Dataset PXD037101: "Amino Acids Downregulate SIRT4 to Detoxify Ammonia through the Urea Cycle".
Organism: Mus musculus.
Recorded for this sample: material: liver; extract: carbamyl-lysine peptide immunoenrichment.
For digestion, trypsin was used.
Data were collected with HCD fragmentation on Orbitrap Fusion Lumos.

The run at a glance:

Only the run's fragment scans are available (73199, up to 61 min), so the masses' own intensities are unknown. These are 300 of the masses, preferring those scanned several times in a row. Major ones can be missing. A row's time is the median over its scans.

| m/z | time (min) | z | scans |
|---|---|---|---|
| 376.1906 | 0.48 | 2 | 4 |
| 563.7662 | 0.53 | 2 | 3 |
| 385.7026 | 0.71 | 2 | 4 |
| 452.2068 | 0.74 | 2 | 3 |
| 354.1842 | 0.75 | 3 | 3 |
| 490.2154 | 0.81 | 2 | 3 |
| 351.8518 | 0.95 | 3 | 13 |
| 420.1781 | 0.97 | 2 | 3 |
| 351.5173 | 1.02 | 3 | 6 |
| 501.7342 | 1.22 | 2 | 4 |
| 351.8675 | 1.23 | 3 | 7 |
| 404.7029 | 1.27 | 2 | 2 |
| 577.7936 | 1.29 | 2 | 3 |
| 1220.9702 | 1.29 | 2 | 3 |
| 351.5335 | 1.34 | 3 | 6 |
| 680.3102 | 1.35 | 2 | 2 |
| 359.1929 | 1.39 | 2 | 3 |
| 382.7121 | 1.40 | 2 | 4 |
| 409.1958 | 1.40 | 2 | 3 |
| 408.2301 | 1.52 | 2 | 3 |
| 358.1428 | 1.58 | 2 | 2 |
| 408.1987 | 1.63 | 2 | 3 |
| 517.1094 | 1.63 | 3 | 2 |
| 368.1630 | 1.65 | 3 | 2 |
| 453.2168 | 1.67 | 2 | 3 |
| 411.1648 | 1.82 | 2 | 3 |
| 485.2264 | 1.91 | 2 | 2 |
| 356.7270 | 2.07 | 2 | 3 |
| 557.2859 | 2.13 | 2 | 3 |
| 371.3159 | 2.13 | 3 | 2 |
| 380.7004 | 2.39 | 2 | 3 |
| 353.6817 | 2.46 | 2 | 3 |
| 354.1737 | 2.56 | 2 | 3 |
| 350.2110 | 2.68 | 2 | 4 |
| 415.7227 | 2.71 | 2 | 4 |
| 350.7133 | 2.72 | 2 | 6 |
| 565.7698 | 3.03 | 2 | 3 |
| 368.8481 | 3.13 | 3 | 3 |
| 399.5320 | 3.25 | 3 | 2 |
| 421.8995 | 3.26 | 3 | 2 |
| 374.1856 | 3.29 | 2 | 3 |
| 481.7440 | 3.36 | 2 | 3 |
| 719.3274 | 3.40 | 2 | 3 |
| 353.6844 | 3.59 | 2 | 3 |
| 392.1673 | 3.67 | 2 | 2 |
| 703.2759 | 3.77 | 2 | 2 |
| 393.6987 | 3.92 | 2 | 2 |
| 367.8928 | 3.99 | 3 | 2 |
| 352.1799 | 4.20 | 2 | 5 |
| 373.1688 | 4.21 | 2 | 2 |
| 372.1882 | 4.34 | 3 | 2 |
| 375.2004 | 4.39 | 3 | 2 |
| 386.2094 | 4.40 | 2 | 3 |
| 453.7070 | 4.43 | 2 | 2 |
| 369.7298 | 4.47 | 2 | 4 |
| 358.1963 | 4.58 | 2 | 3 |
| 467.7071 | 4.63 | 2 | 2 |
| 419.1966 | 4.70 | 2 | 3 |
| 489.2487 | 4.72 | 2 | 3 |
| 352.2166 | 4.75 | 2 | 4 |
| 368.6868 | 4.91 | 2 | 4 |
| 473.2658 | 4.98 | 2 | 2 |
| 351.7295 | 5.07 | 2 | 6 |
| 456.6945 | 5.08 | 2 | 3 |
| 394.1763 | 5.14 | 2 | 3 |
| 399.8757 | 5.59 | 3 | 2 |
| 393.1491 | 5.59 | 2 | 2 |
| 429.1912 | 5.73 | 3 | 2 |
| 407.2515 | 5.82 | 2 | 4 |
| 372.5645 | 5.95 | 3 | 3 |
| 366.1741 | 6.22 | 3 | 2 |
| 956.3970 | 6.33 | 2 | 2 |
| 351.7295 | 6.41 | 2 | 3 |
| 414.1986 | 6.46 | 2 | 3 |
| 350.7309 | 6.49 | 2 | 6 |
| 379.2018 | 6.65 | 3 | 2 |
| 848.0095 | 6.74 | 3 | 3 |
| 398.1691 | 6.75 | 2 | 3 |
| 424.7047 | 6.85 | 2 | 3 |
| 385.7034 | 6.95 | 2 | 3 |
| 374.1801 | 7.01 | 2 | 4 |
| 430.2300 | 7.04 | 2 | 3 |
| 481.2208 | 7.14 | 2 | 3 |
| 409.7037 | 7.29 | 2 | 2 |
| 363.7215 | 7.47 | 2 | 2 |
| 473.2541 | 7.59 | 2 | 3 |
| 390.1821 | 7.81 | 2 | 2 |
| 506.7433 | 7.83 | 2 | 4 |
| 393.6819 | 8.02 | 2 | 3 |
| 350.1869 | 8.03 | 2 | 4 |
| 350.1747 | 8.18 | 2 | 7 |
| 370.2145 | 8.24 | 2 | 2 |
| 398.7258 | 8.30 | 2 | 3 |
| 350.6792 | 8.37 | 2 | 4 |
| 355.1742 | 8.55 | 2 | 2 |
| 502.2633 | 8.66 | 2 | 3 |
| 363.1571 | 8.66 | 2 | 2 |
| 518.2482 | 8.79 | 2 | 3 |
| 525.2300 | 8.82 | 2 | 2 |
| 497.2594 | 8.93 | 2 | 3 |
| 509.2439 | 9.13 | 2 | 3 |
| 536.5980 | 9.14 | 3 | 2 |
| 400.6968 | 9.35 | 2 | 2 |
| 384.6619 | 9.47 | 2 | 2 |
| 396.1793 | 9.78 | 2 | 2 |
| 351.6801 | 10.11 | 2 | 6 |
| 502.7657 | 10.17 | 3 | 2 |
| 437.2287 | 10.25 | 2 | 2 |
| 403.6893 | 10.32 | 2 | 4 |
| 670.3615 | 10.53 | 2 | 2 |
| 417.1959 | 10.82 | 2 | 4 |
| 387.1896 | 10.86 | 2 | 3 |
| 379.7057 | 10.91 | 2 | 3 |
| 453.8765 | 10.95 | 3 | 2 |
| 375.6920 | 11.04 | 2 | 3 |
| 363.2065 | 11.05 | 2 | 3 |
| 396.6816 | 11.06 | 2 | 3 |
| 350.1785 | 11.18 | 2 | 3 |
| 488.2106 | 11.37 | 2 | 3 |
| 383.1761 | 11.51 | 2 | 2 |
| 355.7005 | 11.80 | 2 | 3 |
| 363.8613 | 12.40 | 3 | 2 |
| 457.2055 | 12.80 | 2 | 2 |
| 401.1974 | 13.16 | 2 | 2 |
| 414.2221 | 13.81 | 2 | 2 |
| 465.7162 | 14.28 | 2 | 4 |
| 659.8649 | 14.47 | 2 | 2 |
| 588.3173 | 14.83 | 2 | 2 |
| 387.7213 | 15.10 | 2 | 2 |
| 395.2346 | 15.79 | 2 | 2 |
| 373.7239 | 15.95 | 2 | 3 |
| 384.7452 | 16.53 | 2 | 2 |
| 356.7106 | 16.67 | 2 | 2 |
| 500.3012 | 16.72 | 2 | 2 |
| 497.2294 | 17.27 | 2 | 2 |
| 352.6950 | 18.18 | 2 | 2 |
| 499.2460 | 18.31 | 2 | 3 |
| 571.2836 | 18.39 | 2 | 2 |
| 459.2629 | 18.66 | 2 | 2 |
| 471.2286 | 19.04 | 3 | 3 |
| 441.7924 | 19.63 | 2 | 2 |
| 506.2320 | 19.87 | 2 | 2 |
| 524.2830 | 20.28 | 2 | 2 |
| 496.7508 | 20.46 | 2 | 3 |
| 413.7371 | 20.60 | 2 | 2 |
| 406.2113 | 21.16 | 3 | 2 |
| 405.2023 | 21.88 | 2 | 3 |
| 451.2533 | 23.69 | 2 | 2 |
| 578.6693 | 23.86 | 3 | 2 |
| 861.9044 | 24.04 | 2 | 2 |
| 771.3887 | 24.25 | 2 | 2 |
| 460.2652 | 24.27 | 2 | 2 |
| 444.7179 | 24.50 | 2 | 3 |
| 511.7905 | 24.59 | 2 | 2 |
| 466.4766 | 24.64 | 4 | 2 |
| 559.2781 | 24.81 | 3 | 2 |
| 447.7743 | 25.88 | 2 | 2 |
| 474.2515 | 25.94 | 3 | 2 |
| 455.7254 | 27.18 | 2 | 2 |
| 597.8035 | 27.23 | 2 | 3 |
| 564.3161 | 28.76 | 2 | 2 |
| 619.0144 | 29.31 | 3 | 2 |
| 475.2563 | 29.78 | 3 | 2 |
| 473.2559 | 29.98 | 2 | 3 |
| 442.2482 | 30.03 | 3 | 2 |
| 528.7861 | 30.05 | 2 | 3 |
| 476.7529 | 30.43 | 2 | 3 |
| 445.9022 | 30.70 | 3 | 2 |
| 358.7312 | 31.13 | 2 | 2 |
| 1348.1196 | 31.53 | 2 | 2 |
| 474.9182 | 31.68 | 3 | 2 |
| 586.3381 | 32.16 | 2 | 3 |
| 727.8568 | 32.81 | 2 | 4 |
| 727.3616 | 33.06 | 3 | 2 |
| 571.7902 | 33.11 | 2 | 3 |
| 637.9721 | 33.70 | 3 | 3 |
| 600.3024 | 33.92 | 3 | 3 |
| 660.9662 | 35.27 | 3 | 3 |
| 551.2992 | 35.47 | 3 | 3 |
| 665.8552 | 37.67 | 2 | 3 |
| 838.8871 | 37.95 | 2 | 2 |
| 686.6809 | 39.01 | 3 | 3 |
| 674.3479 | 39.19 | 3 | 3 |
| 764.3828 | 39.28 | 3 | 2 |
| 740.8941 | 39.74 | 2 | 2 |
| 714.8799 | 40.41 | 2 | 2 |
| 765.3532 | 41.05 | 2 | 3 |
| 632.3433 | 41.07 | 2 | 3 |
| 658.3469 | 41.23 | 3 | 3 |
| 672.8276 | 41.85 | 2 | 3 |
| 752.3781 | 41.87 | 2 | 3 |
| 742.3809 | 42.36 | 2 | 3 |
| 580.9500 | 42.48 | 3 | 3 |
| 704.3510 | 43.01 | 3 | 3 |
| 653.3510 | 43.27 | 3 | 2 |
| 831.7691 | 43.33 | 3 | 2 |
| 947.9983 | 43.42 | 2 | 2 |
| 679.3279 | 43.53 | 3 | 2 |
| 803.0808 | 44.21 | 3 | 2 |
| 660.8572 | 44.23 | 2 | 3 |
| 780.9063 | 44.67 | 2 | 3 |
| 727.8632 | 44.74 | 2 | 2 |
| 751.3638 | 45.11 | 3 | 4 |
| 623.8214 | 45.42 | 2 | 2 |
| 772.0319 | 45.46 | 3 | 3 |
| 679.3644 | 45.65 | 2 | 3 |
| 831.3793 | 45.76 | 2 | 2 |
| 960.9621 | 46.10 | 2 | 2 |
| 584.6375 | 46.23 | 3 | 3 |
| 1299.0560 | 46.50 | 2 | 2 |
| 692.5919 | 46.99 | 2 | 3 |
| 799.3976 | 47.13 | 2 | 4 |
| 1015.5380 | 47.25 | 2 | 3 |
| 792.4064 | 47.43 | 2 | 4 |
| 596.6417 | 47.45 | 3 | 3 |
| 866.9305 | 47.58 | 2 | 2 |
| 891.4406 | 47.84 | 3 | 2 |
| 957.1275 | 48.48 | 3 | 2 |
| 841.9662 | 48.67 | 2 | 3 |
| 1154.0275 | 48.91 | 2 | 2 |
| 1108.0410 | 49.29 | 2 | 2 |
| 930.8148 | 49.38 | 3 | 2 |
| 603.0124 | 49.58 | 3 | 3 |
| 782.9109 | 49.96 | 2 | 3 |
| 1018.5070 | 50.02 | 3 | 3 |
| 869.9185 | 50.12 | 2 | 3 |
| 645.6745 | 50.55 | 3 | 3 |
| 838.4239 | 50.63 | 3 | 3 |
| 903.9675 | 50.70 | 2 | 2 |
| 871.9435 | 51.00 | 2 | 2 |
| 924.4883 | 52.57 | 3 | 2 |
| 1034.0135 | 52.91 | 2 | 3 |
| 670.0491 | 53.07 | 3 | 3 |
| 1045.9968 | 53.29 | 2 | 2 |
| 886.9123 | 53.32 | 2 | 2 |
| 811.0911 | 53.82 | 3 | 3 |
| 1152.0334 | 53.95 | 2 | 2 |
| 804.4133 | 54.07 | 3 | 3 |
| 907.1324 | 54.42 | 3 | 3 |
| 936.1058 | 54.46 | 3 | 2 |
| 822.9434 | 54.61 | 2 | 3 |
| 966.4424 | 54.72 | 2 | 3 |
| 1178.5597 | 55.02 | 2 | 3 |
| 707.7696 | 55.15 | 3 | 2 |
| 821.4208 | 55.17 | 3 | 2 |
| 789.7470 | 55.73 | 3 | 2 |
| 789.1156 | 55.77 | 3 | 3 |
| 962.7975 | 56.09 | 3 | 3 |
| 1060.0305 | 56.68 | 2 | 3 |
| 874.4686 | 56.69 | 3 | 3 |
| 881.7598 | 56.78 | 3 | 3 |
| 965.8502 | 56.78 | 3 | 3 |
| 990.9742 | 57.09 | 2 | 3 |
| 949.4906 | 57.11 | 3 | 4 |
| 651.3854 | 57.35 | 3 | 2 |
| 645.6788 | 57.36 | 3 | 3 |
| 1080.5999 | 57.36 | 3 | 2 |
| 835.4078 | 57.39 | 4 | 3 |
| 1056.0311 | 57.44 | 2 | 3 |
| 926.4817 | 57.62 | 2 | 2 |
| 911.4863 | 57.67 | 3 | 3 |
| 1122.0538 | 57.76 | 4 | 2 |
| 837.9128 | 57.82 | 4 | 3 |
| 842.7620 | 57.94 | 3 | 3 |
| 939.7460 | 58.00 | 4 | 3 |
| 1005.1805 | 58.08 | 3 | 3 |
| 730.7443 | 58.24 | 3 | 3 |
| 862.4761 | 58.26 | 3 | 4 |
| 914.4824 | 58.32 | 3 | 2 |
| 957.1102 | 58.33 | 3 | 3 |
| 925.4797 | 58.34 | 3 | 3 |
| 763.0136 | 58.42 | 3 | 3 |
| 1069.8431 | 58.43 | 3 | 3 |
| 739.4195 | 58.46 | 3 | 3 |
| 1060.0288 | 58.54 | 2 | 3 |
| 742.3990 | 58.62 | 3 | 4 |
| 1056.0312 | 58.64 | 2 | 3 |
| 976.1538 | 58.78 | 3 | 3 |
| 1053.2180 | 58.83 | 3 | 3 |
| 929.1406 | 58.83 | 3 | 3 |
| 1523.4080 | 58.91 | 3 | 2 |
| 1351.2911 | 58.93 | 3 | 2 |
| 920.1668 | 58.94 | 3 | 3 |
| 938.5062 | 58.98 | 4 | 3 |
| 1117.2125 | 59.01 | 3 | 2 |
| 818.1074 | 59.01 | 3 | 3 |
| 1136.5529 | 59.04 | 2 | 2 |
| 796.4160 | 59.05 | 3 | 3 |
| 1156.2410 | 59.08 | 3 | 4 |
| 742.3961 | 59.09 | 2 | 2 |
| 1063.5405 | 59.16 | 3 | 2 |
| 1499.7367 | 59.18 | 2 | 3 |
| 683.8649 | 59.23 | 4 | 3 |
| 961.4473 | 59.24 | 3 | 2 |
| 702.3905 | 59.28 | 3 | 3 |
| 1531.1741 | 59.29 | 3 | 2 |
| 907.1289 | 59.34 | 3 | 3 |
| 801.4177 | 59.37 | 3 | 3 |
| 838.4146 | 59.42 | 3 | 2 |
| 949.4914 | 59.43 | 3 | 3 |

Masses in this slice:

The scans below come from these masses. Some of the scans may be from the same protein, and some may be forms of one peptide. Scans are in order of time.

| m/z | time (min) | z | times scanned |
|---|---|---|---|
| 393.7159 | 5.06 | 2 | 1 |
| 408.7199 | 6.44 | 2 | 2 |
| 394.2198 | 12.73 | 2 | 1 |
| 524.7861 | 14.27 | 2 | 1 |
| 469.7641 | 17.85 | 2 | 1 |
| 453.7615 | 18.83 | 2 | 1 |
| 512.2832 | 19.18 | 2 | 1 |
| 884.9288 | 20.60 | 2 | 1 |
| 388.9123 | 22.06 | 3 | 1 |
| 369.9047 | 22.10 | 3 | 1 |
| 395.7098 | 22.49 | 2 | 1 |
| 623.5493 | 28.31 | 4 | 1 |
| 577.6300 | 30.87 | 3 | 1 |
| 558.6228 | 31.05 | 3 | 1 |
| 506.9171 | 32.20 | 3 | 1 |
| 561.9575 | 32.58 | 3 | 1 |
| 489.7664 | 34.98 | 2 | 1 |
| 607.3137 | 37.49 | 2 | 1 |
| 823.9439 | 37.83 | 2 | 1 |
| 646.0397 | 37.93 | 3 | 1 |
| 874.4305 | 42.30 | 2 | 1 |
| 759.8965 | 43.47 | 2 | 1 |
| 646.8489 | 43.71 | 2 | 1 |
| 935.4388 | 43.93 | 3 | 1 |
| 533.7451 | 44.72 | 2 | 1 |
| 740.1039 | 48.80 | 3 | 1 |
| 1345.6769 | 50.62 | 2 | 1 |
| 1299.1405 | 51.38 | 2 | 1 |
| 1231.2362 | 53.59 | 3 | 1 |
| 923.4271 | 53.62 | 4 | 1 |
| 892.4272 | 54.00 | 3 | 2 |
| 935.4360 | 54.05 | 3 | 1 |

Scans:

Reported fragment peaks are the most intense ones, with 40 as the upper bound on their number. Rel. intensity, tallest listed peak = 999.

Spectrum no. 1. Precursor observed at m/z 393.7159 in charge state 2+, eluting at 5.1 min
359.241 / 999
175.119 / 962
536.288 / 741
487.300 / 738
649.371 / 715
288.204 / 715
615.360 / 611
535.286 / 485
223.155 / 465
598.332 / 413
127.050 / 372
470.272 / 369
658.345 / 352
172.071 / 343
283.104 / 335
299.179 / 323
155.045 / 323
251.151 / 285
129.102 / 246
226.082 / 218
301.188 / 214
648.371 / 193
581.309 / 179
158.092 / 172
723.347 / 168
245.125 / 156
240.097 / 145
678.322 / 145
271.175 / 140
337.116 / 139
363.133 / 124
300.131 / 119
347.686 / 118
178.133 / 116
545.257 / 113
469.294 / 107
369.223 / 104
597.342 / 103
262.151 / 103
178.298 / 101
Matched peaks: y1+ = 175.119; y2+ = 288.204; y3+ = 359.241; y4+ = 487.300; y5+ = 615.360; b2+ = 172.071; b3+ = 300.131; y1-NH3+ = 158.092; y2-NH3+ = 271.175; y4-NH3+ = 470.272; y5-NH3+ = 598.332; b2-NH3+ = 155.045; b3-NH3+ = 283.104
Putative IDs:
- GNQQALR (99%)

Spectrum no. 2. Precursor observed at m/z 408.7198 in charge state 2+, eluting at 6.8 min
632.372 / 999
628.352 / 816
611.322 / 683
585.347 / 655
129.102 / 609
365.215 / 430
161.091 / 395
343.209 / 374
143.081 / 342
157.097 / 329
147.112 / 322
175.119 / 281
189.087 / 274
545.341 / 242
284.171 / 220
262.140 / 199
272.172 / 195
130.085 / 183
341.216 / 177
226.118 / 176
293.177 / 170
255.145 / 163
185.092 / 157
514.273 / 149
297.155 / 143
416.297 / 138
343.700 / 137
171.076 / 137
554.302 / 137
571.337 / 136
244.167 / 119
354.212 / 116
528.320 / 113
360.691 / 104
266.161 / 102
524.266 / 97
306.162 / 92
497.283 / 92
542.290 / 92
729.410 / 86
Matched peaks: y1+ = 175.119; y2+ = 272.172; y3+ = 343.209; y5+ = 571.337; y6+ = 628.352; y7+ = 729.410; b2+ = 189.087; y2-NH3+ = 255.145; y4-NH3+ = 497.283; y5-NH3+ = 554.302; y6-NH3+ = 611.322; y6-NH3++ = 306.162; b2-H2O+ = 171.076; a2+ = 161.091
Putative IDs:
- STGGK(carb)APR (90%)

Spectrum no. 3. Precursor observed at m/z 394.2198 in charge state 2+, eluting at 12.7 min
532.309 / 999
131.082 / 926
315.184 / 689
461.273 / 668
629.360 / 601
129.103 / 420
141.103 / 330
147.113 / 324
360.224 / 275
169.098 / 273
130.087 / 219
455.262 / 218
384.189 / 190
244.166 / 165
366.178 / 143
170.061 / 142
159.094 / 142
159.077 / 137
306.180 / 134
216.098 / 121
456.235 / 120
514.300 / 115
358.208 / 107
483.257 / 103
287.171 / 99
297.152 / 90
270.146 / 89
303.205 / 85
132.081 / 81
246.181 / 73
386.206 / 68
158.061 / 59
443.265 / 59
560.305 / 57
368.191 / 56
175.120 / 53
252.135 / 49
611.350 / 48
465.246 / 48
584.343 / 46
Matched peaks: y1+ = 147.113; y2+ = 246.181; y3+ = 303.205; y4+ = 360.224; y5+ = 461.273; y6+ = 532.309; y7+ = 629.360; y7++ = 315.184; b2+ = 159.077; y1-H2O+ = 129.103; y1-NH3+ = 130.087; y5-H2O+ = 443.265; y6-H2O+ = 514.300; y7-H2O+ = 611.350; y7-H2O++ = 306.180; a2+ = 131.082; int. AP-CO = 141.103; int. AP = 169.098; int. TGG = 216.098; int. PAT-H2O = 252.135; int. PAT = 270.146; int. PATGG = 384.189; int. PATGGV = 483.257
Putative IDs:
- SAPATGGVK (99%)

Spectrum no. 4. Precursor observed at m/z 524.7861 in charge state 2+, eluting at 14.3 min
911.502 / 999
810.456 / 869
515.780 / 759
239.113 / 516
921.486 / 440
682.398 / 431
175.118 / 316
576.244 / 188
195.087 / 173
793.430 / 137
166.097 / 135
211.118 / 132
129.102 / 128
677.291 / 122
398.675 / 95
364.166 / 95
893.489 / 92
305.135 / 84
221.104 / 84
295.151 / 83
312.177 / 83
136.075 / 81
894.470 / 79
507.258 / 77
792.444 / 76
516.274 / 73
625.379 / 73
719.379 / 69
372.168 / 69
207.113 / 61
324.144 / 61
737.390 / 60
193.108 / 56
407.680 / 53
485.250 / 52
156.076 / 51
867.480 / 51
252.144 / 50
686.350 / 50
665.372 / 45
Matched peaks: y1+ = 175.118; y2+ = 312.177; y5+ = 625.379; y6+ = 682.398; y7+ = 810.456; y8+ = 911.502; b2+ = 239.113; b7+ = 737.390; y2-NH3+ = 295.151; y6-NH3+ = 665.372; y7-H2O+ = 792.444; y7-NH3+ = 793.430; y8-H2O+ = 893.489; y8-NH3+ = 894.470; b2-H2O+ = 221.104; b7-H2O+ = 719.379; a2+ = 211.118; parent-H2O++ = 515.780; parent-NH3++ = 516.274
Putative IDs:
- HTQGSLLHR (99%)

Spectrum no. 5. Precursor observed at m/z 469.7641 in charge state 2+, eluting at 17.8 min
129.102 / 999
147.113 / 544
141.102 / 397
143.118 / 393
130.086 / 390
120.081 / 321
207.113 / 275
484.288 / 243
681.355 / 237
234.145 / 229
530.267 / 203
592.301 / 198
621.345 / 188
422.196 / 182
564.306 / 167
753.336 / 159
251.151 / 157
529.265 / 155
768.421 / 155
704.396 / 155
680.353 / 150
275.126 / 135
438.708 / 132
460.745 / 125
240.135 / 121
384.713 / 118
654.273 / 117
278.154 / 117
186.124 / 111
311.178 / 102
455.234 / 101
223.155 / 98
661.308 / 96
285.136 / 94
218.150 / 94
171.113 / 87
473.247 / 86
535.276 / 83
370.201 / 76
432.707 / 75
Matched peaks: y1+ = 147.113; y2+ = 234.145; y4+ = 484.288; y5+ = 621.345; y5++ = 311.178; y6+ = 768.421; y6++ = 384.713; b2+ = 171.113; b4+ = 455.234; b5+ = 592.301; y1-H2O+ = 129.102; y1-NH3+ = 130.086; a2+ = 143.118; a5+ = 564.306; int. FHH = 422.196; int. LFHH = 535.276; F immonium = 120.081
Putative IDs:
- GLFHHISK (99%)

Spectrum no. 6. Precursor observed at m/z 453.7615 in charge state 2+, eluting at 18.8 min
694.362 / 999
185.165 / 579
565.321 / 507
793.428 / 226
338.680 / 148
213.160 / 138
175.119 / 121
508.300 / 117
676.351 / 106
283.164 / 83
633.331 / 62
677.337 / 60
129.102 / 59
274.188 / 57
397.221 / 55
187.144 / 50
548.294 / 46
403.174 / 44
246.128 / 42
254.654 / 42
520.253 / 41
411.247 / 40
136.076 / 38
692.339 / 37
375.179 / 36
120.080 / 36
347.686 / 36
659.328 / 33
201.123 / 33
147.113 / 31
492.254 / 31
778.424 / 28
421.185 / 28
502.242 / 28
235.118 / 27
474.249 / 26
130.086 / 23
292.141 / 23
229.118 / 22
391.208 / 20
Matched peaks: y1+ = 175.119; y2+ = 274.188; y3+ = 411.247; y4+ = 508.300; y4++ = 254.654; y5+ = 565.321; y5++ = 283.164; y6+ = 694.362; y6++ = 347.686; y7+ = 793.428; y7++ = 397.221; b2+ = 213.160; b6+ = 633.331; y5-NH3+ = 548.294; y6-H2O+ = 676.351; y6-NH3+ = 677.337; y6-H2O++ = 338.680; a2+ = 185.165; int. VE-CO = 201.123; int. VE = 229.118; int. PH = 235.118; int. GPH = 292.141; int. GPHV = 391.208; int. EGPH = 421.185
Putative IDs:
- LVEGPHVR (99%)

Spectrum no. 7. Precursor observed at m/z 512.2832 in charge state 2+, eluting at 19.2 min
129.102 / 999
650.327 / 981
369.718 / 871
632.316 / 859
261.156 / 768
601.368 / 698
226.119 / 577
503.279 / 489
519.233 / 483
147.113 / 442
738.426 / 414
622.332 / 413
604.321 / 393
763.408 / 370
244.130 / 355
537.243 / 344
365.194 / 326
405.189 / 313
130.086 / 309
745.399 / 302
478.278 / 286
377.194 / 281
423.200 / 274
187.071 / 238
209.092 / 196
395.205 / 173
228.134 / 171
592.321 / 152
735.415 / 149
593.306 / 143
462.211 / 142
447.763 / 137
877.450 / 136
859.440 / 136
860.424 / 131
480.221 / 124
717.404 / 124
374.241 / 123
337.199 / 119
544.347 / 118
Matched peaks: y1+ = 147.113; y2+ = 261.156; y3+ = 374.241; y5+ = 544.347; y6+ = 601.368; y7+ = 738.426; y7++ = 369.718; y9++ = 447.763; b2+ = 187.071; b4+ = 423.200; b5+ = 480.221; b6+ = 537.243; b7+ = 650.327; b8+ = 763.408; b9+ = 877.450; y1-H2O+ = 129.102; y1-NH3+ = 130.086; y2-NH3+ = 244.130; b4-H2O+ = 405.189; b5-H2O+ = 462.211; b6-H2O+ = 519.233; b7-H2O+ = 632.316; b8-H2O+ = 745.399; b9-H2O+ = 859.440; b9-NH3+ = 860.424; a4+ = 395.205; a7+ = 622.332; a8+ = 735.415; parent-H2O++ = 503.279; int. IN = 228.134; int. HGGL = 365.194
Putative IDs:
- EGVHGGLINK (99%)

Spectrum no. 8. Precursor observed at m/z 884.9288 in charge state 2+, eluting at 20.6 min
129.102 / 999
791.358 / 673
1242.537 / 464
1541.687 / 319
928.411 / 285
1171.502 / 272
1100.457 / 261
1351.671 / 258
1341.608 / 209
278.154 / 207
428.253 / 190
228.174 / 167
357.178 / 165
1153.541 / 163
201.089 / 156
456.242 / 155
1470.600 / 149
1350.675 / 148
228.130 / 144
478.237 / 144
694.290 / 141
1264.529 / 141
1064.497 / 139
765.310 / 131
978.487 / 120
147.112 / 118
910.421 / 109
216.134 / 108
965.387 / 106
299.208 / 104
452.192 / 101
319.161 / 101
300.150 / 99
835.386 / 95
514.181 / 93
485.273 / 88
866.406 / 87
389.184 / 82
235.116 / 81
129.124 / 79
Matched peaks: y1+ = 147.112; y2+ = 278.154; y4+ = 478.237; y7+ = 791.358; y8+ = 928.411; y10+ = 1100.457; y11+ = 1171.502; y12+ = 1242.537; y13+ = 1341.608; y15+ = 1541.687; y16++ = 835.386; b2+ = 228.174; b3+ = 299.208; b4+ = 428.253; b10+ = 978.487; y1-H2O+ = 129.102; y3-H2O+ = 389.184; y8-H2O+ = 910.421
Putative IDs:
- VKAEVAAGDHPTDAEMK (99%)

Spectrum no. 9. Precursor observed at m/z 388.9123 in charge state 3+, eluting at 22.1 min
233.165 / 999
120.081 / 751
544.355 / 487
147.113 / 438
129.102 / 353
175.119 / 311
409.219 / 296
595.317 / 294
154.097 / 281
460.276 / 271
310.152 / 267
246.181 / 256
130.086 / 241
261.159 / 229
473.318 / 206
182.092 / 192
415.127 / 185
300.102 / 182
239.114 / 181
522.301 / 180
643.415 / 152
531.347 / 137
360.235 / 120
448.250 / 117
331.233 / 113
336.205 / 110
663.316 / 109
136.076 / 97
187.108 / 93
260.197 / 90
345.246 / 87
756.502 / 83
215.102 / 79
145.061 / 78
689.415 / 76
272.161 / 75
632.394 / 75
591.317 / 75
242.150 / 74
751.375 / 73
Matched peaks: y1+ = 175.119; y2+ = 360.235; y3+ = 473.318; y4+ = 544.355; y5+ = 643.415; y6+ = 756.502; b2+ = 239.114; b3+ = 310.152; b4+ = 409.219; b5+ = 522.301
Putative IDs:
- THAVLVALK(cam)R (90%)

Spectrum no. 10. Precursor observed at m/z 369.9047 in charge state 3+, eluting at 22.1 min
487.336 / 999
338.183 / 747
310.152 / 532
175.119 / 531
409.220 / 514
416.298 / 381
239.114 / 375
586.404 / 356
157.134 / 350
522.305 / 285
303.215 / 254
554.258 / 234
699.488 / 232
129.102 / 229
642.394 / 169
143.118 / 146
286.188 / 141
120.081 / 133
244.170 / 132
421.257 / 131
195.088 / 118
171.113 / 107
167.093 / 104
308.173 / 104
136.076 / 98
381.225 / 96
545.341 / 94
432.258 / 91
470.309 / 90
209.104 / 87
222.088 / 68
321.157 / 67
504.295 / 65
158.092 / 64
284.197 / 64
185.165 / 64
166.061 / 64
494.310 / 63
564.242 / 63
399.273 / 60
Compared with scan 9, this peptide measures about 57.02 Da lighter. Shared peaks include that scan's b2+, b3+, b4+, b5+ and y1+. Shifted by that mass: that scan's y2+ to 303.215, y3+ to 416.298, y4+ to 487.336, y5+ to 586.404, y6+ to 699.488.
Matched peaks: y1+ = 175.119; y2+ = 303.215; y3+ = 416.298; y4+ = 487.336; y4++ = 244.170; y5+ = 586.404; y6+ = 699.488; b2+ = 239.114; b3+ = 310.152; b4+ = 409.220; b5+ = 522.305; y1-NH3+ = 158.092; y2-NH3+ = 286.188; y3-NH3+ = 399.273; y4-NH3+ = 470.309; b5-H2O+ = 504.295; a4+ = 381.225; a5+ = 494.310; int. AV-CO = 143.118; int. AV = 171.113; int. HA = 209.104; int. AVL = 284.197; int. HAV = 308.173; int. HAVL = 421.257
Putative IDs:
- THAVLVALKR (99%)

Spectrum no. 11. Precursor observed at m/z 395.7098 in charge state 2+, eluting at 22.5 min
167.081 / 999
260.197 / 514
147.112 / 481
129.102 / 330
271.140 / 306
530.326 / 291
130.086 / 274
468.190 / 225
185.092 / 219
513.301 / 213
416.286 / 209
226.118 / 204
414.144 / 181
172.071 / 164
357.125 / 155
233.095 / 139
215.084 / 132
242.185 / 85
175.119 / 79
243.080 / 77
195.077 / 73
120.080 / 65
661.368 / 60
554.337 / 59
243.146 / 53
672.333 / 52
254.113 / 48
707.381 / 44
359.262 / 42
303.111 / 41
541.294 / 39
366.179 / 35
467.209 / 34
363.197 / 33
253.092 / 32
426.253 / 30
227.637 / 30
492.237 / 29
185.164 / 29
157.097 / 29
Matched peaks: y1+ = 147.112; y2+ = 260.197; y3+ = 359.262; y4+ = 416.286; y5+ = 530.326; y6+ = 661.368; y1-H2O+ = 129.102; y1-NH3+ = 130.086; y2-H2O+ = 242.185; y5-NH3+ = 513.301; b2-H2O+ = 243.080; b3-H2O+ = 357.125; b4-H2O+ = 414.144; a2+ = 233.095; int. GV = 157.097; int. NG = 172.071; int. NGV = 271.140; int. MNG = 303.111
Putative IDs:
- EMNGVLK (99%)

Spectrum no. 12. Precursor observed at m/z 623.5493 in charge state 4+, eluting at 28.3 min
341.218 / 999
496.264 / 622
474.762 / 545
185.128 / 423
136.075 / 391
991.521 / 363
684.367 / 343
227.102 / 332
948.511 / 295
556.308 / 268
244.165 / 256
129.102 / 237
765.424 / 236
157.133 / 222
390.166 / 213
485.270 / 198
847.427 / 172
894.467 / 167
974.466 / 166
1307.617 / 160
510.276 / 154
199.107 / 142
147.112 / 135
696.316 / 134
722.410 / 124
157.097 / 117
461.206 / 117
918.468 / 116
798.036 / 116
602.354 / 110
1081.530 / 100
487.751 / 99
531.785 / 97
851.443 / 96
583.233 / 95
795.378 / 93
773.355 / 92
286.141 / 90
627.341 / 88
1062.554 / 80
Matched peaks: y1+ = 147.112; y2+ = 244.165; y3+ = 341.218; y5+ = 485.270; y6+ = 556.308; y7+ = 627.341; y8+ = 684.367; y9+ = 847.427; y10+ = 918.468; y11+ = 1081.530; y13+ = 1307.617; y22+++ = 798.036; b2+ = 157.097; b3+ = 286.141; b7+ = 795.378; a2+ = 129.102; int. PE-CO = 199.107; int. PE = 227.102; int. PEY = 390.166; int. PEYA = 461.206; Y immonium = 136.075
Putative IDs:
- VGEVC(cam)HITC(cam)KPEYAYGAAGSPPK (99%)

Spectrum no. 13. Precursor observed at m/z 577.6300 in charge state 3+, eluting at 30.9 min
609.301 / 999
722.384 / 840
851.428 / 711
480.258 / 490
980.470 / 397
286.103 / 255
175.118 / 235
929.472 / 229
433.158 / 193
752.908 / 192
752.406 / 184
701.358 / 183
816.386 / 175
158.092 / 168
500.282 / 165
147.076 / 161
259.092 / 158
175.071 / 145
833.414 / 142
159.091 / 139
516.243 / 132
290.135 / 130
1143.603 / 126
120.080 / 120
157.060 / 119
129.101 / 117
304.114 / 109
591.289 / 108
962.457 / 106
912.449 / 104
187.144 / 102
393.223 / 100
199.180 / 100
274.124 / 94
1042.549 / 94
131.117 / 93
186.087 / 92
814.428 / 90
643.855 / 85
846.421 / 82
Matched peaks: y1+ = 175.118; y4+ = 516.243; y5+ = 701.358; y6+ = 816.386; y7+ = 929.472; y8+ = 1042.549; y9+ = 1143.603; b2+ = 274.124; y1-NH3+ = 158.092; y7-NH3+ = 912.449
Putative IDs:
- LC(cam)AATATILDK(cam)PEDR (75%)
- none of these (25%)

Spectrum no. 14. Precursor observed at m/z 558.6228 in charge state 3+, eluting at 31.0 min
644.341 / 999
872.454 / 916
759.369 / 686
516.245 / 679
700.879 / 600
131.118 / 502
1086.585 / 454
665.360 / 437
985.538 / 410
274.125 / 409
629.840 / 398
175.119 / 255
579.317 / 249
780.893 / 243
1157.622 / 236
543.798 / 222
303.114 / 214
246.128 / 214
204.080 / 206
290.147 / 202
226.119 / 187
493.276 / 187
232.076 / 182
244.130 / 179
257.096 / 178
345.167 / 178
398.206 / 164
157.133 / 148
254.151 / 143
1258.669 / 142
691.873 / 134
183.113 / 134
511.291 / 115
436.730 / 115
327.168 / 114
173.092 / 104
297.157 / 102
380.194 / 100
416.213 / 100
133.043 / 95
Matched peaks: y1+ = 175.119; y2+ = 290.147; y4+ = 516.245; y5+ = 644.341; y6+ = 759.369; y7+ = 872.454; y7++ = 436.730; y8+ = 985.538; y8++ = 493.276; y9+ = 1086.585; y9++ = 543.798; y10+ = 1157.622; y10++ = 579.317; y11+ = 1258.669; y11++ = 629.840; y12++ = 665.360; y13++ = 700.879; y14++ = 780.893; b2+ = 274.125; y13-H2O++ = 691.873; a2+ = 246.128; int. AT = 173.092; int. C(cam)A-CO = 204.080; int. C(cam)A = 232.076; int. DK = 244.130; int. C(cam)AA = 303.114; C(cam) immonium = 133.043
Putative IDs:
- LC(cam)AATATILDKPEDR (99%)

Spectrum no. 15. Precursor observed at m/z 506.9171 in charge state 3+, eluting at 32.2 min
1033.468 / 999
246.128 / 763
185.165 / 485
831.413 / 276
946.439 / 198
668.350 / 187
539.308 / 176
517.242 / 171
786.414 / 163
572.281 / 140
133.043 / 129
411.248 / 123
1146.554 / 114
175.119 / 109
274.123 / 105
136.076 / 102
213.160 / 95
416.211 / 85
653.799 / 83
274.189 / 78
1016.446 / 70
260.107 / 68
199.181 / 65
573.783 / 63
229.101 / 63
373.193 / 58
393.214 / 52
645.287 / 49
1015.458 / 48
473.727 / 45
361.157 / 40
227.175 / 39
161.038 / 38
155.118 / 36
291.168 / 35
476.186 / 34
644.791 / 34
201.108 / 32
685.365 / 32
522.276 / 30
Matched peaks: y1+ = 175.119; y2+ = 274.189; y3+ = 411.248; y4+ = 539.308; y5+ = 668.350; y6+ = 831.413; y6++ = 416.211; y7+ = 946.439; y7++ = 473.727; y8+ = 1033.468; y8++ = 517.242; y9+ = 1146.554; y9++ = 573.783; y10++ = 653.799; b2+ = 213.160; b3+ = 373.193; y4-NH3+ = 522.276; y8-H2O+ = 1015.458; y8-NH3+ = 1016.446; y10-H2O++ = 644.791; y10-NH3++ = 645.287; a2+ = 185.165; int. C(cam)I-CO = 246.128; int. VC(cam) = 260.107; int. C(cam)I = 274.123; int. C(cam)IS = 361.157; int. C(cam)ISD = 476.186; C(cam) immonium = 133.043; Y immonium = 136.076
Putative IDs:
- LVC(cam)ISDYEQHVR (99%)

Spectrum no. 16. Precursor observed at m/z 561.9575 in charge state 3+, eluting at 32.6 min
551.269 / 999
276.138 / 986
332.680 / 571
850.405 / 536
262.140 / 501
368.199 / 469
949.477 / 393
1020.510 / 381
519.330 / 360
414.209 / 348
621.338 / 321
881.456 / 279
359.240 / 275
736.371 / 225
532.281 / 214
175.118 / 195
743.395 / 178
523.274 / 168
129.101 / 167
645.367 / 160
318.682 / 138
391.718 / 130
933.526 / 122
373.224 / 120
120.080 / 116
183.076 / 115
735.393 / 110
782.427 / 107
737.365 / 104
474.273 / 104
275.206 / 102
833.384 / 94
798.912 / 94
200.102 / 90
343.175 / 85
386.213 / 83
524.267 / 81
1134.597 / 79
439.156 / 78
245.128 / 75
Matched peaks: y1+ = 175.118; y3+ = 359.240; y4+ = 474.273; y5+ = 621.338; y6+ = 736.371; y7+ = 850.405; y8+ = 949.477; y9+ = 1020.510; b3+ = 343.175; b4+ = 414.209; b5+ = 551.269; b5++ = 276.138; b6++ = 332.680; b7+ = 735.393; b7++ = 368.199; y7-NH3+ = 833.384; a4+ = 386.213; a5+ = 523.274; F immonium = 120.080
Putative IDs:
- RGEAHLAVNDFDLAR (99%)

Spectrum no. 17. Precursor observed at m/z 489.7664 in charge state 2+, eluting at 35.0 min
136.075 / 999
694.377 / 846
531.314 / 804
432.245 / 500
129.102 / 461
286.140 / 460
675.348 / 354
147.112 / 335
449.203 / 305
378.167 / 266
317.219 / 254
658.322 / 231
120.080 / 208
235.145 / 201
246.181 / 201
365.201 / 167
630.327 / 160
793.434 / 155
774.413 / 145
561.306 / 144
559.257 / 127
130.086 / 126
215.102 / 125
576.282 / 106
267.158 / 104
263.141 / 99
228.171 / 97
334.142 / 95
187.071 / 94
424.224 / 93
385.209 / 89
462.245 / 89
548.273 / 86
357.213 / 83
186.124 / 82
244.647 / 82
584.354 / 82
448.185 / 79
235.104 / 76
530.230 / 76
Matched peaks: y1+ = 147.112; y2+ = 246.181; y3+ = 317.219; y4+ = 432.245; y5+ = 531.314; y6+ = 694.377; y1-H2O+ = 129.102; y1-NH3+ = 130.086; y2-H2O+ = 228.171; int. DA = 187.071; int. VD = 215.102; int. VY-CO = 235.145; int. VY = 263.141; int. VDA = 286.140; int. YVD = 378.167; int. VDAV = 385.209; int. YVDA = 449.203; Y immonium = 136.075
Putative IDs:
- ANVYVDAVK (99%)

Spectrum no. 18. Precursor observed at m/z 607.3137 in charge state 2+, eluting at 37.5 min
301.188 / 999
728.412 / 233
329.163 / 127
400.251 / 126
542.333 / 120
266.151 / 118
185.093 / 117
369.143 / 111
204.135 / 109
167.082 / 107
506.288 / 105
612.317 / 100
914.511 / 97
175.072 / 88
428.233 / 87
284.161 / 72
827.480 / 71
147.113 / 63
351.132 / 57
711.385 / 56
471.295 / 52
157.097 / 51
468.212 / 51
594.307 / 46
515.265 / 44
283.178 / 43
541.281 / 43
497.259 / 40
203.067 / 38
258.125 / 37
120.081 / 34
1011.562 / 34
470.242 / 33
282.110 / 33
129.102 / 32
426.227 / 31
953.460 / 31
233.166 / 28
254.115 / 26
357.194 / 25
Matched peaks: y1+ = 147.113; y2+ = 204.135; y3+ = 301.188; y4+ = 400.251; y5+ = 471.295; y6+ = 542.333; y7+ = 728.412; y8+ = 827.480; y9+ = 914.511; y10+ = 1011.562; y10++ = 506.288; b2+ = 203.067; y1-H2O+ = 129.102; y3-H2O+ = 283.178; y3-NH3+ = 284.161; y7-NH3+ = 711.385; b3-H2O+ = 282.110; b4-H2O+ = 369.143; b5-H2O+ = 468.212; a2+ = 175.072; int. SP-CO = 157.097; int. SP-H2O = 167.082; int. SP = 185.093; int. WA = 258.125; int. WAA = 329.163; int. VWA = 357.194; int. VWAA = 428.233; int. PSVW = 470.242; int. PSVWA = 541.281; int. PSVWAA = 612.317
Putative IDs:
- DSPSVWAAVPGK (99%)

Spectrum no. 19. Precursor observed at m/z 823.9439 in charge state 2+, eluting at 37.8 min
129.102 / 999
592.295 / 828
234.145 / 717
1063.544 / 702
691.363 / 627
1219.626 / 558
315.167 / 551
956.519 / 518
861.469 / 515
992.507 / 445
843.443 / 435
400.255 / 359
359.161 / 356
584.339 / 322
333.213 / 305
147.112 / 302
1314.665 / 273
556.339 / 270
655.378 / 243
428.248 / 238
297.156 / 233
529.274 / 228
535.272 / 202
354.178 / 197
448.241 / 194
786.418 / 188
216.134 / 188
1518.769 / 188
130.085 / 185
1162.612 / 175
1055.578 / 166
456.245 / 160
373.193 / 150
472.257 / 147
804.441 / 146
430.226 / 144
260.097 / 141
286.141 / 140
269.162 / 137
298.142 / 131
Matched peaks: y1+ = 147.112; y2+ = 234.145; y3+ = 333.213; y4+ = 448.241; y5+ = 535.272; y6+ = 592.295; y7+ = 691.363; y8+ = 804.441; y9+ = 861.469; y10+ = 992.507; y11+ = 1063.544; y12+ = 1162.612; y13+ = 1219.626; y16+ = 1518.769; b3+ = 315.167; b4+ = 428.248; b6+ = 584.339; b7+ = 655.378; b8+ = 786.418; b9+ = 843.443; b10+ = 956.519; b11+ = 1055.578; b14+ = 1314.665; y1-H2O+ = 129.102; y1-NH3+ = 130.085; y2-H2O+ = 216.134; y4-H2O+ = 430.226; b3-H2O+ = 297.156; b3-NH3+ = 298.142; a4+ = 400.255; int. DIG = 286.141
Putative IDs:
- KADIGVAMGIVGSDVSK (99%)

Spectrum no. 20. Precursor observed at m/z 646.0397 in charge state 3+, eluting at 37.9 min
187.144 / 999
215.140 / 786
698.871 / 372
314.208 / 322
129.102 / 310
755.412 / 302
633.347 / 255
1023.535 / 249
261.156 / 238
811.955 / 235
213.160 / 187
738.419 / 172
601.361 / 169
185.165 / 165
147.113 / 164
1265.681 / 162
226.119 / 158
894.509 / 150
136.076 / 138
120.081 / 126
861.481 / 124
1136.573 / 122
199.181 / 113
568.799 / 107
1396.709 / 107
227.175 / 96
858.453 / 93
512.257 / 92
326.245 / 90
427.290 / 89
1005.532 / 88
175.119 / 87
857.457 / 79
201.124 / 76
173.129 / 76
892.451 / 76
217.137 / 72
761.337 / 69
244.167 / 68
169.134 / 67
Relative to scan 7, the neutral mass is about 912.55 Da heavier. Recurring here: that scan's y1+, y2+, y6+ and y7+.
Matched peaks: y1+ = 147.113; y2+ = 261.156; y4++ = 244.167; y6+ = 601.361; y7+ = 738.419; y9+ = 894.509; y12+ = 1265.681; y12++ = 633.347; y13+ = 1396.709; y13++ = 698.871; y14++ = 755.412; y15++ = 811.955; y16++ = 861.481; b2+ = 215.140; b3+ = 314.208; b4+ = 427.290; y1-H2O+ = 129.102; y10-H2O+ = 1005.532; a2+ = 187.144; int. LV-CO = 185.165; int. LL-CO = 199.181; int. LV = 213.160; int. LL = 227.175; int. LVL = 326.245
Putative IDs:
- TLVLLMGK(cam)EGVHGGLINK (70%)
- none of these (30%)

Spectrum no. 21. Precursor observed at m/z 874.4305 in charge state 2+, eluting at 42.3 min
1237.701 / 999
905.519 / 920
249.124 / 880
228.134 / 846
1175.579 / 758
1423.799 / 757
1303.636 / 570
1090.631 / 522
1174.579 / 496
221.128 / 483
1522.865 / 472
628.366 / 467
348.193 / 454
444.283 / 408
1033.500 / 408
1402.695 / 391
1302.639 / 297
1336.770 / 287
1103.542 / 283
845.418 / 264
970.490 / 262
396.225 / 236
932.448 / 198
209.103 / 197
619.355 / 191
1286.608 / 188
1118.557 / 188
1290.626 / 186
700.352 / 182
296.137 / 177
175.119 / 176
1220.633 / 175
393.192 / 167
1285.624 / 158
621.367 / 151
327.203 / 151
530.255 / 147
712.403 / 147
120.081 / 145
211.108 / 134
Matched peaks: nothing assigned
Putative IDs: unidentified

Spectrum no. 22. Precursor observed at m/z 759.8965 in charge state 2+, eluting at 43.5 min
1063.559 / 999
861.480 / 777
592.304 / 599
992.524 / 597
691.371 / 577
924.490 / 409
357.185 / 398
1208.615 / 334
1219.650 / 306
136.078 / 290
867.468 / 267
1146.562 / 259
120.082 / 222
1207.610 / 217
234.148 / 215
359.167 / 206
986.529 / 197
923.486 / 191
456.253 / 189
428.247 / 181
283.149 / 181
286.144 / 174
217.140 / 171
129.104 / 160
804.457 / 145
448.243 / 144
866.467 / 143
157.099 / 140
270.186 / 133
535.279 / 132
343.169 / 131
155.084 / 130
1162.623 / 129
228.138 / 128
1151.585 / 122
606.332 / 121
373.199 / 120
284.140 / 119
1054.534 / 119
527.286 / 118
Compared with scan 19, the neutral mass is about 128.09 Da lighter. Recurring here: scan 19's y6+, y7+, y8+, y9+, y10+, y11+, y12+ and y13+. Moved by the same mass: scan 19's b6+ to 456.253 (b5+ here), b7+ to 527.286 (b6+ here).
Matched peaks: y2+ = 234.148; y4+ = 448.243; y5+ = 535.279; y6+ = 592.304; y7+ = 691.371; y8+ = 804.457; y9+ = 861.480; y10+ = 992.524; y11+ = 1063.559; y12+ = 1162.623; y13+ = 1219.650; b4+ = 357.185; b5+ = 456.253; b6+ = 527.286; y1-H2O+ = 129.104; int. GV = 157.099; int. GVA = 228.138; int. IGV = 270.186; int. DIG = 286.144
Putative IDs:
- ADIGVAMGIVGSDVSK (99%)

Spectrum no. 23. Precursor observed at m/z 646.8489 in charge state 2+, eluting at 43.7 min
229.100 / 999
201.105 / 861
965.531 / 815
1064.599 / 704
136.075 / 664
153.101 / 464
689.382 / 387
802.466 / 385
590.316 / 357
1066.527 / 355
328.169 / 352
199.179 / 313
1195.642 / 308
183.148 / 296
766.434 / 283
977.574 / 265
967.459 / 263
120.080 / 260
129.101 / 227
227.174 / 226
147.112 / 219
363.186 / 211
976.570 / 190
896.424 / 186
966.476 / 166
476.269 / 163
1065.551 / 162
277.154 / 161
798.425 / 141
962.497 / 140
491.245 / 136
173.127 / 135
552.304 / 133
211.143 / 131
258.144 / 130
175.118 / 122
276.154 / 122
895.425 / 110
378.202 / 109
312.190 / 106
Matched peaks: y1+ = 147.112; y2+ = 276.154; y3+ = 363.186; y4+ = 476.269; y5+ = 590.316; y6+ = 689.382; y7+ = 802.466; y8+ = 965.531; y9+ = 1064.599; y10+ = 1195.642; b2+ = 229.100; b3+ = 328.169; y1-H2O+ = 129.101; y2-H2O+ = 258.144; a2+ = 201.105; int. YL = 277.154; Y immonium = 136.075
Putative IDs:
- PMVYLVNLSEK (99%)

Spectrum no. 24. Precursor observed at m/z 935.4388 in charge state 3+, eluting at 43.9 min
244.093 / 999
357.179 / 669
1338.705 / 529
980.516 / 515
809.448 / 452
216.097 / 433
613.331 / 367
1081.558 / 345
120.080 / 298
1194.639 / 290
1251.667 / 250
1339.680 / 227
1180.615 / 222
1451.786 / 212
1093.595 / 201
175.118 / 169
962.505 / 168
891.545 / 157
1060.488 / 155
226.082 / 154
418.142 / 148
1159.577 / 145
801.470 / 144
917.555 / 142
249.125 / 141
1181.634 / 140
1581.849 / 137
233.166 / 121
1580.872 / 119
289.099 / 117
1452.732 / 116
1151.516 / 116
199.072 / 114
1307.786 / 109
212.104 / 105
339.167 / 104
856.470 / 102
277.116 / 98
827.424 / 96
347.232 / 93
Matched peaks: y3+ = 347.232; y5+ = 613.331; y7+ = 809.448; y9+ = 980.516; y10+ = 1081.558; y11+ = 1180.615; y12+ = 1251.667; y13+ = 1338.705; y14+ = 1451.786; b2+ = 244.093; b3+ = 357.179; y9-H2O+ = 962.505; b2-H2O+ = 226.082; b3-H2O+ = 339.167; a2+ = 216.097; int. NP = 212.104; int. FT = 249.125; int. C(cam)Q = 289.099; int. EC(cam)Q = 418.142; F immonium = 120.080
Putative IDs:
- NELFTDSEC(cam)QEISAVTGNPVHESLK (90%)

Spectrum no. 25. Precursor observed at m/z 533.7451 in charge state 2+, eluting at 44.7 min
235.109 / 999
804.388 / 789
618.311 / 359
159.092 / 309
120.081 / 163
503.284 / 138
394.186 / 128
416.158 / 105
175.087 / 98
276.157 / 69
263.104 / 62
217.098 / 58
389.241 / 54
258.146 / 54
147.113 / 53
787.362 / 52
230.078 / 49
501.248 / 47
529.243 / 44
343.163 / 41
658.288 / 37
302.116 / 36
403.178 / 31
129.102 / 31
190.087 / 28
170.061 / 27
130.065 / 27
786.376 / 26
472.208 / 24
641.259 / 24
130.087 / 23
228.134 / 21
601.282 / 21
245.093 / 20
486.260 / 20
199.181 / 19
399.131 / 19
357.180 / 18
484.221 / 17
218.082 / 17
Matched peaks: y1+ = 147.113; y2+ = 276.157; y3+ = 389.241; y4+ = 503.284; y5+ = 618.311; y6+ = 804.388; b2+ = 263.104; y1-H2O+ = 129.102; y1-NH3+ = 130.087; y2-H2O+ = 258.146; y4-NH3+ = 486.260; y5-NH3+ = 601.282; y6-H2O+ = 786.376; y6-NH3+ = 787.362; y6-NH3++ = 394.186; b2-H2O+ = 245.093; a2+ = 235.109; int. NL = 228.134; int. DN = 230.078; int. WD = 302.116; int. DNL = 343.163; int. NLE = 357.180; int. WDN = 416.158; int. DNLE = 472.208; int. WDNL = 529.243; F immonium = 120.081; W immonium = 159.092
Putative IDs:
- DFWDNLEK (99%)

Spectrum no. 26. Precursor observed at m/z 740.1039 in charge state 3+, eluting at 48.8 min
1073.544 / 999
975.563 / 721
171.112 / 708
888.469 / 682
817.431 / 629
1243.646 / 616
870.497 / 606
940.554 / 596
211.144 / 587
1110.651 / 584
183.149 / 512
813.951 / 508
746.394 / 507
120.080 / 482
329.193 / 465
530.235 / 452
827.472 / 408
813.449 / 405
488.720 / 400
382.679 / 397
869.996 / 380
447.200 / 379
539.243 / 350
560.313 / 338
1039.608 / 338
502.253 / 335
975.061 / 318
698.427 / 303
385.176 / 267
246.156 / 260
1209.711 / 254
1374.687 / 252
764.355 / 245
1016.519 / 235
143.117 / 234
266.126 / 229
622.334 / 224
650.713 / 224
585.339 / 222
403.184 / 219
Matched peaks: y3+ = 329.193; y5+ = 585.339; y6+ = 698.427; y7+ = 827.472; y8+ = 940.554; y10+ = 1110.651; y16++ = 813.449; y17++ = 869.996; y19++ = 975.061; b2+ = 171.112; a2+ = 143.117; y16++ isotope = 813.951; y17++ isotope = 870.497; y19++ isotope = 975.563
Putative IDs:
- VAVPLLSSGGQVAVLELQKPGR (99%)

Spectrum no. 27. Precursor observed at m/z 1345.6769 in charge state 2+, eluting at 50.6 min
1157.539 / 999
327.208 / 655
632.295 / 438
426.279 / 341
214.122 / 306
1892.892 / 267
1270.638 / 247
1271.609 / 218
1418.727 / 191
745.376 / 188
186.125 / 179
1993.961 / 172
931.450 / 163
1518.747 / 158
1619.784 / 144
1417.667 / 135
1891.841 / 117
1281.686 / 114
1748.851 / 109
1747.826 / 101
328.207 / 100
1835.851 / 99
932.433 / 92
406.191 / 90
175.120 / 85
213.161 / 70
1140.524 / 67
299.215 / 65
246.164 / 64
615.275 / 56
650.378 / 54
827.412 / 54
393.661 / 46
Matched peaks: y1+ = 175.120; y2+ = 246.164; y3+ = 406.191; y5+ = 632.295; y6+ = 745.376; y8+ = 931.450; y10+ = 1157.539; y11+ = 1270.638; y12+ = 1417.667; y13+ = 1518.747; y14+ = 1619.784; y15+ = 1748.851; y16+ = 1835.851; y17+ = 1892.892; y18+ = 1993.961; b2+ = 214.122; b3+ = 327.208; b4+ = 426.279; y5-NH3+ = 615.275; y10-NH3+ = 1140.524; a2+ = 186.125; a3+ = 299.215; int. VL = 213.161
Putative IDs:
- NVLVIGTTGSQ(deam)TTFLPEGELPEC(cam)AR (95%)

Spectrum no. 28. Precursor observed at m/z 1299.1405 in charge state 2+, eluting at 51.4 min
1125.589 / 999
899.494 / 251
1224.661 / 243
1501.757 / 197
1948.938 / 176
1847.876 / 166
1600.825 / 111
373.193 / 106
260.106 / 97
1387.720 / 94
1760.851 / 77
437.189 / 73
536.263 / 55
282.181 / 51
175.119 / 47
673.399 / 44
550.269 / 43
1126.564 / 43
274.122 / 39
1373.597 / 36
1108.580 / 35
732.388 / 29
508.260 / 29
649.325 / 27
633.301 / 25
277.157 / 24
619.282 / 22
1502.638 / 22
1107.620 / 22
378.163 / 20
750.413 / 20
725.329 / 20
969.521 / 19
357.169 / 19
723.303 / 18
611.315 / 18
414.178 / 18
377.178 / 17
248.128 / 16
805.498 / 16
Matched peaks: y1+ = 175.119; y6+ = 673.399; y8+ = 899.494; y10+ = 1125.589; y11+ = 1224.661; y12+ = 1387.720; y13+ = 1501.757; y14+ = 1600.825; y15+ = 1760.851; y16+ = 1847.876; y17+ = 1948.938; b2+ = 260.106; b3+ = 373.193; b4+ = 536.263; b5+ = 649.325; b11+ = 1373.597; y10-NH3+ = 1108.580; b6-H2O+ = 732.388; a4+ = 508.260; int. C(cam)L = 274.122; int. LY = 277.157; int. C(cam)LYL = 550.269
Putative IDs:
- VC(cam)LYLTSC(cam)VNYVPEPENSALLR (99%)

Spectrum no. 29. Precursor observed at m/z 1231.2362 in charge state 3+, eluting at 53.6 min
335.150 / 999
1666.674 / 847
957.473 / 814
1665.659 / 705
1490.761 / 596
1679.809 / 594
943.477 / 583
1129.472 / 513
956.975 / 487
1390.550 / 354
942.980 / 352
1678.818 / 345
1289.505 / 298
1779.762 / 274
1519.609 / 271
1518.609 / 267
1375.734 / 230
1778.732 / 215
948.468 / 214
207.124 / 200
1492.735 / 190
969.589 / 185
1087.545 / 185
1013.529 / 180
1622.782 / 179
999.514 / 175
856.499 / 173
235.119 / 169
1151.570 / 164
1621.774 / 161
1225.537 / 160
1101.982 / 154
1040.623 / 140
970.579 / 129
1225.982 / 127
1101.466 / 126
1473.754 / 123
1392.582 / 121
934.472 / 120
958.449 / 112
Matched peaks: y2+ = 335.150; y9+ = 1129.472; y10+ = 1289.505; y11+ = 1390.550; y12+ = 1519.609; y13+ = 1666.674; y14+ = 1779.762; y18++ = 1101.466; b8+ = 856.499; b9+ = 969.589; b10+ = 1040.623; b13+ = 1375.734; b14+ = 1490.761; b16+ = 1678.818; b18++ = 956.975; b19++ = 1013.529; b21++ = 1151.570; b14-NH3+ = 1473.754; b18-NH3++ = 948.468; parent-NH3+++ = 1225.537; int. PH-CO = 207.124; int. PH = 235.119; b18++ isotope = 957.473; b16+ isotope = 1679.809
Putative IDs:
- RPYGVGLLIAGYDDMGPHIFQ(deam)TC(cam)PSANYFDC(cam)R (50%)
- RPYGVGLLIAGYDDMGPHIFQTC(cam)PSANYFDC(cam)R via the M+1 peak (10%)
- none of these (40%)
A deamidated peptide is hard to tell from a heavier isotope of the unmodified one.

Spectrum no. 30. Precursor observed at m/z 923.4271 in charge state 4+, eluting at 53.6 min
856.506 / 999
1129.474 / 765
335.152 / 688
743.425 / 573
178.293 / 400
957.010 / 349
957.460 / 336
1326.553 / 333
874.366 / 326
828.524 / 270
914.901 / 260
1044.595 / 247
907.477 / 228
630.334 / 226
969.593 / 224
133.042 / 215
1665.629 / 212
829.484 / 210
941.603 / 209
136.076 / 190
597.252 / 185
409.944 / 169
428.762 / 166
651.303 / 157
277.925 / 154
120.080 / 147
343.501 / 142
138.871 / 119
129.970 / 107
Matched peaks: y2+ = 335.152; y4+ = 597.252; y6+ = 874.366; y9+ = 1129.474; b6+ = 630.334; b7+ = 743.425; b8+ = 856.506; b8++ = 428.762; b9+ = 969.593; a9+ = 941.603; F immonium = 120.080; Y immonium = 136.076
Putative IDs:
- RPYGVGLLIAGYDDMGPHIFQTC(cam)PSANYFDC(cam)R (90%)

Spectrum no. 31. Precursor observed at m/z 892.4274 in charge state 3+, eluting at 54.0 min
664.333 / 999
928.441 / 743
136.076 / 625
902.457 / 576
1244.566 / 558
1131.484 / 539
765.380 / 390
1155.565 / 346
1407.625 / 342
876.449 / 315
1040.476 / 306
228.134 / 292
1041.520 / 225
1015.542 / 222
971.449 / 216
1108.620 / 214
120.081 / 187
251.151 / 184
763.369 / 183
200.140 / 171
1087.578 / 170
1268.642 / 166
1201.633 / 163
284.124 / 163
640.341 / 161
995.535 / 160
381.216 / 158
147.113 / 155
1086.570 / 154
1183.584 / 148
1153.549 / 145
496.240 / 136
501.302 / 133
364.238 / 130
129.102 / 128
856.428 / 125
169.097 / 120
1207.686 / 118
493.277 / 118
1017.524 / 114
Matched peaks: y1+ = 147.113; y3+ = 381.216; y4+ = 496.240; y6+ = 664.333; y7+ = 765.380; y8+ = 928.441; y9+ = 1041.520; y10+ = 1155.565; y11+ = 1268.642; b2+ = 251.151; b3+ = 364.238; b4+ = 493.277; b5+ = 640.341; b7+ = 856.428; b8+ = 971.449; b9+ = 1131.484; b10+ = 1244.566; b11+ = 1407.625; y1-H2O+ = 129.102; int. PA = 169.097; int. LN-CO = 200.140; int. LN = 228.134; int. PAD = 284.124; F immonium = 120.081; Y immonium = 136.076
Putative IDs:
- IHLEFSEDC(cam)LYLNIYTPADFSK (99%)

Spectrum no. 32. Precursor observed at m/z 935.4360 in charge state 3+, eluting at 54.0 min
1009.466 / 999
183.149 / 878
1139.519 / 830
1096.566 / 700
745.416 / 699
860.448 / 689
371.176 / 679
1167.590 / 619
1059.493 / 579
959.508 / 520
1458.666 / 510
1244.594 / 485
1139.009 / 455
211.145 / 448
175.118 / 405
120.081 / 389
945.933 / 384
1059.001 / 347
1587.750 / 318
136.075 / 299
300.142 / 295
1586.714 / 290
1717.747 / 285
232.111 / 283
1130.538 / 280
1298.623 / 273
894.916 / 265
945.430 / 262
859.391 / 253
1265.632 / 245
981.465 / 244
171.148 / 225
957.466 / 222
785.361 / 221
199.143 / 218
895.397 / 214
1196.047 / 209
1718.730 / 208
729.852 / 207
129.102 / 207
Matched peaks: y1+ = 175.118; y7+ = 745.416; y8+ = 860.448; y9+ = 959.508; y10+ = 1096.566; y11+ = 1167.590; y12+ = 1298.623; y13+ = 1458.666; y13++ = 729.852; y14+ = 1586.714; y15+ = 1717.747; y15++ = 859.391; y16++ = 894.916; y17++ = 945.430; y19++ = 1009.466; y20++ = 1059.001; y21++ = 1139.009; y14-NH3++ = 785.361; b3-H2O+ = 300.142; y17++ isotope = 945.933; y21++ isotope = 1139.519
Putative IDs:
- VSMPIC(cam)VGATAMQC(cam)MAHVDGELATVR (99%)

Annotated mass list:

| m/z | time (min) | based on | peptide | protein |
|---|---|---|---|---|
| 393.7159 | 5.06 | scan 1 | GNQQALR | Tcirg1 |
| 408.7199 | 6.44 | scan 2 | STGGK(carb)APR | H3c1 (or a close relative) |
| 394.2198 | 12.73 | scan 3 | SAPATGGVK | H3c1 (or a close relative) |
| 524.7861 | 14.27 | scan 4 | HTQGSLLHR | Coro7 |
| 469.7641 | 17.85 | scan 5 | GLFHHISK | Mlycd |
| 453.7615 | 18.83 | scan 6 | LVEGPHVR | Mlycd |
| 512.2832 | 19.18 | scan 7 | EGVHGGLINK | Pfn1 |
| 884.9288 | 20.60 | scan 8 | VKAEVAAGDHPTDAEMK | Fkbp4 |
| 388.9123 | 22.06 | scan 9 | THAVLVALK(cam)R | Psma1 |
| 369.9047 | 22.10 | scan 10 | THAVLVALKR | Psma1 |
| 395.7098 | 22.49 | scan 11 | EMNGVLK | Mlycd |
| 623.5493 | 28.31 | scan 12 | VGEVC(cam)HITC(cam)KPEYAYGAAGSPPK | Fkbp4 |
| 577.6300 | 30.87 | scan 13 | LC(cam)AATATILDK(cam)PEDR (uncertain) | Ddt, if the peptide is right |
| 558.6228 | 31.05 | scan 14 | LC(cam)AATATILDKPEDR | Ddt |
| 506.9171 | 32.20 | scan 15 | LVC(cam)ISDYEQHVR | Hao1 |
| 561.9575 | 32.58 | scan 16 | RGEAHLAVNDFDLAR | Fkbp4 |
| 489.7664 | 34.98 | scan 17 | ANVYVDAVK | Apoa1 |
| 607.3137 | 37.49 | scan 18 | DSPSVWAAVPGK | Pfn1 |
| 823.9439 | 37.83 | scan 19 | KADIGVAMGIVGSDVSK | Atp1a1 |
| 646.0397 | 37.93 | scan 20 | TLVLLMGK(cam)EGVHGGLINK (uncertain) | Pfn1, if the peptide is right |
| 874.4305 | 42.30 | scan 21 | unassigned | - |
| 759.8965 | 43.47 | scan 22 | ADIGVAMGIVGSDVSK | Atp1a1 |
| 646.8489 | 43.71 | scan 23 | PMVYLVNLSEK | Ola1 |
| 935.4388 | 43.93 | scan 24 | NELFTDSEC(cam)QEISAVTGNPVHESLK | Mlycd |
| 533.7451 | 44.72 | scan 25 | DFWDNLEK | Apoa1 |
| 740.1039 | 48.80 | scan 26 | VAVPLLSSGGQVAVLELQKPGR | Coro7 |
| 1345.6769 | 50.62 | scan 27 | NVLVIGTTGSQ(deam)TTFLPEGELPEC(cam)AR | Ddi2 |
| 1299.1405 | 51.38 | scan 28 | VC(cam)LYLTSC(cam)VNYVPEPENSALLR | Psmd2 |
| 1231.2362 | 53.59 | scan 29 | RPYGVGLLIAGYDDMGPHIFQ(deam)TC(cam)PSANYFDC(cam)R (only a guess) | Psma1, if the peptide is right |
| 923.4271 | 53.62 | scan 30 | RPYGVGLLIAGYDDMGPHIFQTC(cam)PSANYFDC(cam)R | Psma1 |
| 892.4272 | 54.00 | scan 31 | IHLEFSEDC(cam)LYLNIYTPADFSK | Ces1f |
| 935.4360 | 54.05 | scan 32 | VSMPIC(cam)VGATAMQC(cam)MAHVDGELATVR | Hao1 |

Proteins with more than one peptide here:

- Scans 2 and 3: 2 peptides of Histone H3.1 (H3c1, P68433). These scans cover residues 11-18 and 29-37 of its 136 residues. Each could also come from a close relative.
- Scans 4 and 26: 2 peptides of Coronin-7 (Coro7, Q9D2V7). These scans cover residues 472-480 and 508-529 of its 922 residues.
- Scans 5, 6, 11 and 24: 4 peptides of Malonyl-CoA decarboxylase, mitochondrial (Mlycd, Q99J39). These scans cover residues 138-145, 168-182 and 351-375 of its 492 residues.
- Scans 7 and 18: 2 peptides of Profilin-1 (Pfn1, P62962). These scans cover residues 27-38 and 117-126 of its 140 residues. Scan 20 may belong here too.
- Scans 8, 12 and 16: 3 peptides of Peptidyl-prolyl cis-trans isomerase FKBP4 (Fkbp4, P30416). These scans cover residues 99-121, 359-373 and 425-441 of its 458 residues.
- Scans 9, 10 and 30: 2 peptides of Proteasome subunit alpha type-1 (Psma1, Q9R1P4). These scans cover residues 42-51 and 126-157 of its 263 residues. Scan 29 may belong here too.
- Scans 15 and 32: 2 peptides of 2-Hydroxyacid oxidase 1 (Hao1, Q9WU19). These scans cover residues 5-16 and 71-96 of its 370 residues.
- Scans 17 and 25: 2 peptides of Apolipoprotein A-I (Apoa1, Q00623). These scans cover residues 38-46 and 93-100 of its 264 residues.
- Scans 19 and 22: 2 peptides of Sodium/potassium-transporting ATPase subunit alpha-1 (Atp1a1, Q8VDN2). These scans cover residues 727-743 of its 1023 residues.